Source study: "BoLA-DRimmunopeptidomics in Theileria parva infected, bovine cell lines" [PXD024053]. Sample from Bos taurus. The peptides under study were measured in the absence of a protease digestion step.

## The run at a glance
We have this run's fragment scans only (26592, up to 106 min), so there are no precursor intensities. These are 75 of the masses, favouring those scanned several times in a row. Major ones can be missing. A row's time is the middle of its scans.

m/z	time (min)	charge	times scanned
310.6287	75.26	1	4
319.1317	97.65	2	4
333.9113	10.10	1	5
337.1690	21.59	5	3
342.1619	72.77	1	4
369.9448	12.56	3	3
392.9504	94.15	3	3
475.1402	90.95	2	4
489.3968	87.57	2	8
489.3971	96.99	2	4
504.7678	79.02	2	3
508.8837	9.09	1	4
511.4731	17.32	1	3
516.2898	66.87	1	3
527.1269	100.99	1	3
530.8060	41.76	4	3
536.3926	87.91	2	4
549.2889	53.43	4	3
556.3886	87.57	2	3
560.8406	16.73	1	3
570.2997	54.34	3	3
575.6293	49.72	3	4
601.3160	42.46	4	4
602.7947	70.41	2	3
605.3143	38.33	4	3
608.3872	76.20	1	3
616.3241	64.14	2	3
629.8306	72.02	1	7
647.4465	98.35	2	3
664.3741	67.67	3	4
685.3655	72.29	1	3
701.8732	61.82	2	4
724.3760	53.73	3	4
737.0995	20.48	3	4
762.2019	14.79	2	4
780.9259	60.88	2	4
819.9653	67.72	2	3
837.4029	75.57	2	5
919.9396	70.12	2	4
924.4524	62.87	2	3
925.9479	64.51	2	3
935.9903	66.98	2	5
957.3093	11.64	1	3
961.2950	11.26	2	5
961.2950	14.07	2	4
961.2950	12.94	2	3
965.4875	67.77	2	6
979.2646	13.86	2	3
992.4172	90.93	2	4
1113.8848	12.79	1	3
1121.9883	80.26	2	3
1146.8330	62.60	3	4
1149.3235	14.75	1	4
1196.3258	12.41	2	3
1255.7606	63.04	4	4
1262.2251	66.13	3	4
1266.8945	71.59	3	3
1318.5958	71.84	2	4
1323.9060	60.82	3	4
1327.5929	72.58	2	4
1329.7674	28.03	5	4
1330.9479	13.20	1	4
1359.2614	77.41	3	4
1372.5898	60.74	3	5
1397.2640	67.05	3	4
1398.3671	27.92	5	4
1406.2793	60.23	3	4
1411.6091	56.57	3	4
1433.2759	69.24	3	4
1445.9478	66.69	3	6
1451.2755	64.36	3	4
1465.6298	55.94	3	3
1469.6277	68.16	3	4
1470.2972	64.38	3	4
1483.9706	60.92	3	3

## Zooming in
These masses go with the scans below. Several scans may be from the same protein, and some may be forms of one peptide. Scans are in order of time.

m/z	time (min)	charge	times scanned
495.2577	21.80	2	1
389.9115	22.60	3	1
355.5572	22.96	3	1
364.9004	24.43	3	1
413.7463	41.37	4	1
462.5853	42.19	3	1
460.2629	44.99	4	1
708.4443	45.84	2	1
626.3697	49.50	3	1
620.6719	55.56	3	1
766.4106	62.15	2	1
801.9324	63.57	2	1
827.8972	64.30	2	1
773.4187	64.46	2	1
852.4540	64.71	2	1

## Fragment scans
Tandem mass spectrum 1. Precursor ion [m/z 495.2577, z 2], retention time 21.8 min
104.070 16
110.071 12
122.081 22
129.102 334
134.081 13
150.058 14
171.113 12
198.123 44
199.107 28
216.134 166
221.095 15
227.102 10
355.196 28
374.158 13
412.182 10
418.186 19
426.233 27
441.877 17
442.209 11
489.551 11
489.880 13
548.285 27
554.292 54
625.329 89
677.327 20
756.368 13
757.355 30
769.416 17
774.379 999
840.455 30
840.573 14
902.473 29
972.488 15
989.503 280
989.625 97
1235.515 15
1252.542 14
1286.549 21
Annotation:
150.058,y1
198.123,b2-H2O
199.107,b2-NH3
216.134,b2
221.095,y2
227.102,internal PE
355.196,internal KPE
426.233,internal PEKA
548.285,y5
554.292,internal PEKAQ
625.329,internal PEKAQA
677.327,y6
756.368,y7-H2O
757.355,y7-NH3
769.416,b7
774.379,y7
840.455,b8
902.473,y8
989.503,prec
Likeliest peptide: SKPEKAQAM, probability 98%
Source protein: Family with sequence similarity 43 member A (FAM43A, E1BFN0)

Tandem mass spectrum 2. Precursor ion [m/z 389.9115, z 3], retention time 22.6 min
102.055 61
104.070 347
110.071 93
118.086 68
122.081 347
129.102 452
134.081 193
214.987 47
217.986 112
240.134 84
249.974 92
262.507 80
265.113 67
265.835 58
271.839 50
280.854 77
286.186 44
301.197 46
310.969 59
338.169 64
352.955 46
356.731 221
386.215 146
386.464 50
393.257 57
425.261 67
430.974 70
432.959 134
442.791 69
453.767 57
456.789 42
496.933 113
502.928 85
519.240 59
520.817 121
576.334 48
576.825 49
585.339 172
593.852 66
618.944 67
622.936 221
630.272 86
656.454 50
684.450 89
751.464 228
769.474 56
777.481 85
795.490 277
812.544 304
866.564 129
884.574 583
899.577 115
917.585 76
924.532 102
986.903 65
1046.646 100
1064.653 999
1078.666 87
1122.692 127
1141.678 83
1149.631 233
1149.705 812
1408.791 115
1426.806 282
Annotation: -
Likeliest peptide: no peptide assigned

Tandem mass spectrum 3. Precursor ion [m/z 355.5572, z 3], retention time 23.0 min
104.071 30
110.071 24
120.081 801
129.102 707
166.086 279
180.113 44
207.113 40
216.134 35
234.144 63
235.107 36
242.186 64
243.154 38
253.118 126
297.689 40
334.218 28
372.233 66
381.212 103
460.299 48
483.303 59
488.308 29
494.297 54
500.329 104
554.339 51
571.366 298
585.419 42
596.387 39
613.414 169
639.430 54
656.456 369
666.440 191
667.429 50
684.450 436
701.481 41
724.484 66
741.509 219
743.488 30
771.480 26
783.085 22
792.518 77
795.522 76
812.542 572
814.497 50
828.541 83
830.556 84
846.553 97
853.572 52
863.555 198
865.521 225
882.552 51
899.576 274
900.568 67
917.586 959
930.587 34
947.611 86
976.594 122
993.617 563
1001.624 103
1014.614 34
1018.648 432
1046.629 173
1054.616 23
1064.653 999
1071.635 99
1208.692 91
Annotation:
120.081,imm F
166.086,y1
216.134,internal SK
235.107,y2-H2O
242.186,internal KI
253.118,y2
334.218,b6-NH3++
372.233,internal KRS
381.212,y3
488.308,y8-H2O++
494.297,y4
500.329,internal KRSK
554.339,b5-NH3
571.366,b5
656.456,a6
666.440,b6-H2O
667.429,b6-NH3
684.450,b6
795.522,b7-NH3
812.542,b7
865.521,y7
882.552,b8-NH3
899.576,b8
976.594,y8-NH3
993.617,y8
1064.653,prec
Likeliest peptide: AKRSKIKSF, probability 98%
Source protein: Large ribosomal subunit protein eL27 (RPL27, P61356)

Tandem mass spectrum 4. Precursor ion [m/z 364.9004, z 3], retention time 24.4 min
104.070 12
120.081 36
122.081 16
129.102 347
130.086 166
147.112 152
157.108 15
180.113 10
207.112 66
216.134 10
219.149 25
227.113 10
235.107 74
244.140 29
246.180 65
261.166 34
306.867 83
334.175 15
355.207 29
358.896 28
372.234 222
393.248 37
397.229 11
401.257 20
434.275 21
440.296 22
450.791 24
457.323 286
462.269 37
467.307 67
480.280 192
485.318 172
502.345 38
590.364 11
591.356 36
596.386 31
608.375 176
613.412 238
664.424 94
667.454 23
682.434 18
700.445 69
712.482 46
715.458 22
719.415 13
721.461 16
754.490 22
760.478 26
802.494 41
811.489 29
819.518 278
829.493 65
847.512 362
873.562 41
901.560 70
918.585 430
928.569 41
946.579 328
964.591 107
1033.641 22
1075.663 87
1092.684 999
Annotation:
120.081,imm F
129.102,y1-H2O
130.086,y1-NH3
147.112,y1
207.112,internal SF-CO
216.134,internal SK
227.113,b2-NH3
235.107,internal SF
244.140,b2
246.180,y2
334.175,internal SFV
355.207,b3-NH3
358.896,prec-H2O+++
372.234,b3
393.248,y3
457.323,a4
462.269,y4-H2O
467.307,b4-H2O
480.280,y4
485.318,b4
590.364,y5-H2O
596.386,b5-NH3
608.375,y5
613.412,b5
682.434,b6-H2O
700.445,b6
721.461,y6
819.518,a7
847.512,b7
918.585,a8
928.569,b8-H2O
946.579,b8
1092.684,prec
Likeliest peptide: RSKIKSFVK, probability 99%
Source protein: Large ribosomal subunit protein eL27 (RPL27, P61356)

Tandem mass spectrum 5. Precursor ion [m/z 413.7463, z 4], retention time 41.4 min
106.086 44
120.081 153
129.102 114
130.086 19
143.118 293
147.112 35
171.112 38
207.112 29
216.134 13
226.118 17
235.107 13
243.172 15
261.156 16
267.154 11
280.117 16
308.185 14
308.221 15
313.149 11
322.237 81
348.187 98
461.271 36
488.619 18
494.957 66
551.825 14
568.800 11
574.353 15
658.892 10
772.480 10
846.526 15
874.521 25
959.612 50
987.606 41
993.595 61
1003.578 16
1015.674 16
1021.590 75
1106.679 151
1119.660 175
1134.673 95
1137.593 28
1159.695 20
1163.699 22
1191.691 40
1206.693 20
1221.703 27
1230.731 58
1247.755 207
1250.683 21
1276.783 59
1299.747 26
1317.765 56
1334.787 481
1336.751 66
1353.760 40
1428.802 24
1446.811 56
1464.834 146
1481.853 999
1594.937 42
Annotation:
120.081,imm F
129.102,y1-H2O
130.086,y1-NH3
143.118,a2
147.112,y1
171.112,b2
207.112,internal FS-CO
216.134,internal SK
235.107,internal FS
261.156,y2
267.154,b5++
348.187,y3
461.271,y4
551.825,y9-NH3++
574.353,y5
658.892,y11-H2O++
1119.660,y9
1163.699,a10
1191.691,b10
1230.731,y10-NH3
1247.755,y10
1317.765,y11-NH3
1334.787,y11
1464.834,y12-NH3
1481.853,y12
1594.937,y13
Likeliest peptide: GLFSKFRKNLISNK, probability 99%
Source protein: Squalene monooxygenase (SQLE, A5D9A8)

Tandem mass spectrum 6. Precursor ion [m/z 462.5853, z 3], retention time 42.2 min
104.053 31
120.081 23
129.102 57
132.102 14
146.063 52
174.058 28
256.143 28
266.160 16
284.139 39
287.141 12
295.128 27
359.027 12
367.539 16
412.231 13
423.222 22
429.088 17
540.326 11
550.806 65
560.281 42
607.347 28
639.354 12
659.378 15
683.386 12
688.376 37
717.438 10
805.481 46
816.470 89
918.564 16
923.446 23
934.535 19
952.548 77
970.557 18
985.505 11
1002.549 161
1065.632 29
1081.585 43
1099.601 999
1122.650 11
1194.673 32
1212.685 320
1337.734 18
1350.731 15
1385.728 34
Annotation:
104.053,imm M
120.081,imm F
146.063,a1
174.058,b1
256.143,internal PW-CO
266.160,internal KH
284.139,internal PW
287.141,b2
295.128,y2
412.231,internal PWK
423.222,y3
540.326,internal PWKK
560.281,y4
688.376,y5
805.481,internal PWKKHK
816.470,y6
1002.549,y7
1081.585,y8-H2O
1099.601,y8
1194.673,y9-H2O
1212.685,y9
1385.728,prec
Likeliest peptide: (+42.01)-MLPWKKHKFE, probability 98%
Source protein: Family with sequence similarity 43 member A (FAM43A, E1BFN0)

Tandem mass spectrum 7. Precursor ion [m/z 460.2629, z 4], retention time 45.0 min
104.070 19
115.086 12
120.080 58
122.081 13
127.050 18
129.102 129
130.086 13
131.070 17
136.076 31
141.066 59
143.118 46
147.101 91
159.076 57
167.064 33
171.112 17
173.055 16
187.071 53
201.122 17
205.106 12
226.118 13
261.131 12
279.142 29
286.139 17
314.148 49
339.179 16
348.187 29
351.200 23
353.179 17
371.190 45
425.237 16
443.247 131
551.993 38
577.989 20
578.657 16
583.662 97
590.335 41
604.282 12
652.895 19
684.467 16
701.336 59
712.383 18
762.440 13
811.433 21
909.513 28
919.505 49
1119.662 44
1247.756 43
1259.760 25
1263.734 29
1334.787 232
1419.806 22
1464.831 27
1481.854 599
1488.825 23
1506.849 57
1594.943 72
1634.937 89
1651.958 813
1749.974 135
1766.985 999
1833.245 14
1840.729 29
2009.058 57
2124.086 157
Against scan 5, this peptide measures about 186.07 Da heavier. Shared peaks include that scan's y3, y9, y10, y11, y12 and y13.
Annotation:
120.080,imm F
129.102,y1-H2O
130.086,y1-NH3
143.118,internal GL-CO
159.076,a2
171.112,internal GL
173.055,internal DG
187.071,b2
201.122,internal IS
286.139,internal DGL
348.187,y3
1119.662,y9
1247.756,y10
1334.787,y11
1464.831,y12-NH3
1481.854,y12
1594.943,y13
1634.937,y14-NH3
1651.958,y14
1749.974,y15-NH3
1766.985,y15
Likeliest peptide: ADGLFSKFRKNLISNK, probability 99%
Source protein: Squalene monooxygenase (SQLE, A5D9A8)

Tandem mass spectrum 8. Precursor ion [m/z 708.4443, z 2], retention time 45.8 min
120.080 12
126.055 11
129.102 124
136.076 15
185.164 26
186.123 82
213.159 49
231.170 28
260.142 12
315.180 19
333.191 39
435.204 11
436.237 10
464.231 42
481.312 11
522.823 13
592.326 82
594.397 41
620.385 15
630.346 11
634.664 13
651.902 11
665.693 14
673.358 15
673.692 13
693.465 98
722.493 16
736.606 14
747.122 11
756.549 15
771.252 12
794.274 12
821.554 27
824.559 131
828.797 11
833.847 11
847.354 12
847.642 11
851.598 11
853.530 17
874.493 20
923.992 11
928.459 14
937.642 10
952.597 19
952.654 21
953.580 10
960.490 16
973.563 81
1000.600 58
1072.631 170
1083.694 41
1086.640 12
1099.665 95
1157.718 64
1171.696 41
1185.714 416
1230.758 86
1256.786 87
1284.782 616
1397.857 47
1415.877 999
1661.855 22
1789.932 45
Annotation:
120.080,imm F
186.123,b2
213.159,y2-H2O
231.170,y2
260.142,internal MK
315.180,b3-H2O
333.191,b3
436.237,a4
464.231,b4
481.312,internal PGKVV
592.326,b5
594.397,internal PGKVVL
824.559,y8
874.493,b8
952.654,y9
973.563,b9
1072.631,b10
1083.694,y10
1157.718,a11
1185.714,b11
1230.758,y11
1256.786,a12
1284.782,b12
1415.877,prec
Likeliest peptide: GKFMKPGKVVLVL, probability 99%
Source protein: Large ribosomal subunit protein eL27 (RPL27, P61356)

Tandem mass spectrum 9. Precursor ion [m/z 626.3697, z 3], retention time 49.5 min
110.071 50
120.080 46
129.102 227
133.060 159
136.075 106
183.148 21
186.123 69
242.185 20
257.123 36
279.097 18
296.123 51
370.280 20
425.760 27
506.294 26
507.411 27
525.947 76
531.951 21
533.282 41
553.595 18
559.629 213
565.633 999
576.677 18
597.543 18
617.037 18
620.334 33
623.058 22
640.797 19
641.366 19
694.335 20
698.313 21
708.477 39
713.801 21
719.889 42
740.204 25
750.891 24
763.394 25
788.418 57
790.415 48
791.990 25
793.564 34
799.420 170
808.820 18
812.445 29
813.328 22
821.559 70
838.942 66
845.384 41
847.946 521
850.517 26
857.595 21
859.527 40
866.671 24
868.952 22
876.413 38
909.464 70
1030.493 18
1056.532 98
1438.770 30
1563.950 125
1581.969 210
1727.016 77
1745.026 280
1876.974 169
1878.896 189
Annotation:
120.080,imm F
133.060,y1
136.075,imm Y
242.185,b2
279.097,y2-NH3
296.123,y2
370.280,b3
694.335,y6
708.477,b6
793.564,a7
821.559,b7
909.464,y8
1056.532,y9
1563.950,b14-H2O
1581.969,b14
1727.016,b15-H2O
1745.026,b15
Likeliest peptide: KLKPIQIFSKPLSTYN, probability 99%
Source protein: Transmembrane protein 181 (TMEM181, A0AAA9TD35)

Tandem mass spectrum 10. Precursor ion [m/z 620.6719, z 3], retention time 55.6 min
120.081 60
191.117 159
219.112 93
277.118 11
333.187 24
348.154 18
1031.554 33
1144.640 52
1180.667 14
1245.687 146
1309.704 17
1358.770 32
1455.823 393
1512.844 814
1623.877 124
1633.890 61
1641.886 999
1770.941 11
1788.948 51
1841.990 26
Annotation:
120.081,imm F
191.117,a2
219.112,b2
277.118,internal FE
333.187,y3
348.154,b3
1031.554,y9
1144.640,y10
1245.687,y11
1358.770,y12
1455.823,y13
1512.844,y14
1623.877,y15-H2O
1641.886,y15
1770.941,y16-H2O
1788.948,y16
Likeliest peptide: AFEGPITITIVNRDGTR, probability 99%
Source protein: CD44 antigen (CD44, Q29423)

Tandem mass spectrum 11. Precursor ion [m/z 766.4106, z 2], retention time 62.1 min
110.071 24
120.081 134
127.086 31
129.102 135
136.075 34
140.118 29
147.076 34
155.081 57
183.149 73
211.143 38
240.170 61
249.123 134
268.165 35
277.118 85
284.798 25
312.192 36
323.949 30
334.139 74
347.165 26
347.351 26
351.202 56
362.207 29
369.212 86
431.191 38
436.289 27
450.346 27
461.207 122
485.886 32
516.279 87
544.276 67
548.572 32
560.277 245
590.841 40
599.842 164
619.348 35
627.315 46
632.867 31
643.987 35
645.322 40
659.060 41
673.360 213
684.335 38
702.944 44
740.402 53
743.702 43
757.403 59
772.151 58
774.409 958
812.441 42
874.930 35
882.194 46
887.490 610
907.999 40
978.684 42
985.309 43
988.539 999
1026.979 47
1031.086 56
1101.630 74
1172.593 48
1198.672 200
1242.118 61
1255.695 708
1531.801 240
Annotation:
120.081,imm F
127.086,internal GP-CO
155.081,internal GP
183.149,internal PI-CO
211.143,internal PI
249.123,a2
268.165,internal GPI
277.118,b2
312.192,internal PIT
334.139,b3
347.165,y3
369.212,internal GPIT
431.191,b4
461.207,y4
516.279,a5
544.276,b5
560.277,y5
590.841,y11-H2O++
599.842,y11++
619.348,y12-H2O++
627.315,b6-H2O
645.322,b6
673.360,y6
740.402,b7-H2O
757.403,prec-H2O++
774.409,y7
887.490,y8
988.539,y9
1101.630,y10
1198.672,y11
1255.695,y12
1531.801,prec
Likeliest peptide: FEGPITITIVNRDG, probability 99%
Source protein: CD44 antigen (CD44, Q29423)

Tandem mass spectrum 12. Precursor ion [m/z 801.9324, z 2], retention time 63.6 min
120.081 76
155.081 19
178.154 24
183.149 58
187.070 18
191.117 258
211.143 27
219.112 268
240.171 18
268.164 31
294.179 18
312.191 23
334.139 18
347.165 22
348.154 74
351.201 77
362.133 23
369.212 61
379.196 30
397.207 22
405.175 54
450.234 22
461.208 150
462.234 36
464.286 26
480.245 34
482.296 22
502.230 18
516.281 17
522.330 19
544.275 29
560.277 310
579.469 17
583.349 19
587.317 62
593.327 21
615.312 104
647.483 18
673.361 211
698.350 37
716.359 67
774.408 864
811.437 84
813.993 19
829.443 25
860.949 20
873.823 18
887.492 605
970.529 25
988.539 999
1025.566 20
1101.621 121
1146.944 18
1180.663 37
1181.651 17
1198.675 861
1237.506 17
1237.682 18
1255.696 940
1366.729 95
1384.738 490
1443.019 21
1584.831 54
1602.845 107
Against scan 11, this peptide measures about 71.04 Da heavier. Recurring here: scan 11's y5, y6, y7, y8, y9, y10, y11 and y12. Moved by the same mass: that scan's b2 to 348.154 (b3 here), b3 to 405.175 (b4 here), b4 to 502.230 (b5 here), b5 to 615.312 (b6 here), b6 to 716.359 (b7 here).
Annotation:
120.081,imm F
155.081,internal GP
183.149,internal PI-CO
187.070,internal EG
191.117,a2
211.143,internal PI
219.112,b2
268.164,internal GPI
294.179,internal PIT-H2O
312.191,internal PIT
334.139,internal FEG
347.165,y3
348.154,b3
369.212,internal GPIT
379.196,y7-NH3++
397.207,internal EGPI
405.175,b4
461.208,y4
502.230,b5
560.277,y5
587.317,a6
615.312,b6
673.361,y6
698.350,b7-H2O
716.359,b7
774.408,y7
811.437,b8-H2O
829.443,b8
887.492,y8
970.529,y9-H2O
988.539,y9
1025.566,b10-H2O
1101.621,y10
1180.663,y11-H2O
1181.651,y11-NH3
1198.675,y11
1237.682,y12-H2O
1255.696,y12
1366.729,y13-H2O
1384.738,y13
1602.845,prec
Likeliest peptide: AFEGPITITIVNRDG, probability 99%
Source protein: CD44 antigen (CD44, Q29423)

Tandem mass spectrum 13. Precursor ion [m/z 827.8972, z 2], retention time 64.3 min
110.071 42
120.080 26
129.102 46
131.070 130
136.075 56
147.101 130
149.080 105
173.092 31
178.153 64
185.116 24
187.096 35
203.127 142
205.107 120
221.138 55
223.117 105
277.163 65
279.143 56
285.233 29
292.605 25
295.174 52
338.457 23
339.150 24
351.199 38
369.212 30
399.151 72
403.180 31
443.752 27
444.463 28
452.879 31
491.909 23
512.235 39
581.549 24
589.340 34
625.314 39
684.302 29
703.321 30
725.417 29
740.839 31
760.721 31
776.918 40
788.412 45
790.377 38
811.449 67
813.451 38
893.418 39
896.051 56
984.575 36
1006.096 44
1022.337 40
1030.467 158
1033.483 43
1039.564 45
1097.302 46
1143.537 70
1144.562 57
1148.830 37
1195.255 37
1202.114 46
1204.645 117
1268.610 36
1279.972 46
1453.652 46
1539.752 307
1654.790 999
Annotation: -
Likeliest peptide: not identified

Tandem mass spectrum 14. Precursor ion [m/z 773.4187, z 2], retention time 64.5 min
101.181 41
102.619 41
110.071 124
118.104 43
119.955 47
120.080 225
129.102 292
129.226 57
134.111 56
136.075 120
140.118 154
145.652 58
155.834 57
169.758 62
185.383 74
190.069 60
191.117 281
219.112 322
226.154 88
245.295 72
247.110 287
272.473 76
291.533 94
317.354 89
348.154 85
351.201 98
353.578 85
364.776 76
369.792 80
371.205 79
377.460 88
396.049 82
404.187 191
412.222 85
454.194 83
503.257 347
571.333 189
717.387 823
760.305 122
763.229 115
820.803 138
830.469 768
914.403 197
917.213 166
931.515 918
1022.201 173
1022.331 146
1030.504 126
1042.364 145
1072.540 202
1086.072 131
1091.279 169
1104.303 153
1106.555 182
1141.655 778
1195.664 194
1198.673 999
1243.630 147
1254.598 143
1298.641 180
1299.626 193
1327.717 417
Compared with scan 12, this peptide measures about 57.03 Da lighter. Recurring here: that scan's b2 and b3. Shifted by that mass: scan 12's y4 to 404.187 (y3 here), y5 to 503.257 (y4 here), y7 to 717.387 (y6 here), y8 to 830.469 (y7 here), y9 to 931.515 (y8 here).
Annotation:
120.080,imm F
191.117,a2
219.112,b2
348.154,b3
404.187,y3
503.257,y4
571.333,y10++
717.387,y6
830.469,y7
931.515,y8
1141.655,y10
1198.673,y11
1327.717,y12
Likeliest peptide: AFEGPITITIVNRD, probability 99%
Source protein: CD44 antigen (CD44, Q29423)

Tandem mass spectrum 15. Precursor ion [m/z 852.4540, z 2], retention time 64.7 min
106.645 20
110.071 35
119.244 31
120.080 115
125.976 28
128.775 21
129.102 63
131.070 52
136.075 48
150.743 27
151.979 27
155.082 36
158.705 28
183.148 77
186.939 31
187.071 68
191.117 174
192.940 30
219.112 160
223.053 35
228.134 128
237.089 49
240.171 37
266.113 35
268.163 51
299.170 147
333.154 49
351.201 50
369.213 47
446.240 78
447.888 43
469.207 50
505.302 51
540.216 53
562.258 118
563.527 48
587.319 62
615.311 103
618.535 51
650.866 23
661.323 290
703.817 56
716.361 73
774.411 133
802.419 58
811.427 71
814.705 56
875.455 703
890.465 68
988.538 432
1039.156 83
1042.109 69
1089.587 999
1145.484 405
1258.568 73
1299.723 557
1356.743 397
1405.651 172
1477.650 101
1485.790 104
Relative to scan 12, the neutral mass is about 101.04 Da heavier. Shared peaks include that scan's b2, b6 and b7. Moved by the same mass: scan 12's y4 to 562.258 (y5 here), y5 to 661.323 (y6 here), y6 to 774.411 (y7 here), y7 to 875.455 (y8 here), y8 to 988.538 (y9 here).
Annotation:
120.080,imm F
155.082,internal GP
187.071,internal EG
191.117,a2
219.112,b2
268.163,internal GPI
369.213,internal GPIT
562.258,y5
587.319,a6
615.311,b6
661.323,y6
716.361,b7
774.411,y7
811.427,b8-H2O
875.455,y8
988.538,y9
1089.587,y10
1299.723,y12
1356.743,y13
1485.790,y14
Likeliest peptide: AFEGPITITIVNRDGT, probability 99%
Source protein: CD44 antigen (CD44, Q29423)

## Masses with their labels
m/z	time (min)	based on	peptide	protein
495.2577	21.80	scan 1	SKPEKAQAM	FAM43A
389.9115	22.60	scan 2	unknown	-
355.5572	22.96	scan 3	AKRSKIKSF	RPL27
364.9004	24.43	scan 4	RSKIKSFVK	RPL27
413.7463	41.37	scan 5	GLFSKFRKNLISNK	SQLE
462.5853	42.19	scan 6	(+42.01)-MLPWKKHKFE	FAM43A
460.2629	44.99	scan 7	ADGLFSKFRKNLISNK	SQLE
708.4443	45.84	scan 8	GKFMKPGKVVLVL	RPL27
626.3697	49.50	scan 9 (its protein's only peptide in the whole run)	KLKPIQIFSKPLSTYN	TMEM181 (rests on one peptide)
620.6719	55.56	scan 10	AFEGPITITIVNRDGTR	CD44
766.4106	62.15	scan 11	FEGPITITIVNRDG	CD44
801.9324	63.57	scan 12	AFEGPITITIVNRDG	CD44
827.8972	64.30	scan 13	unknown	-
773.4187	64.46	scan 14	AFEGPITITIVNRD	CD44
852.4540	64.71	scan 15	AFEGPITITIVNRDGT	CD44

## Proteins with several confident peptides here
- Scans 1 and 6: 2 peptides of Family with sequence similarity 43 member A (FAM43A, E1BFN0). These scans cover residues 1-10 and 176-184 of its 423 residues.
- Scans 3, 4 and 8: 3 peptides of Large ribosomal subunit protein eL27 (RPL27, P61356). These scans cover residues 2-14 and 63-73 of its 136 residues.
- Scans 5 and 7: 2 peptides of Squalene monooxygenase (SQLE, A5D9A8). These scans cover residues 282-297 of its 572 residues.
- Scans 10, 11, 12, 14 and 15: 5 peptides of CD44 antigen (CD44, Q29423). These scans cover residues 138-154 of its 366 residues.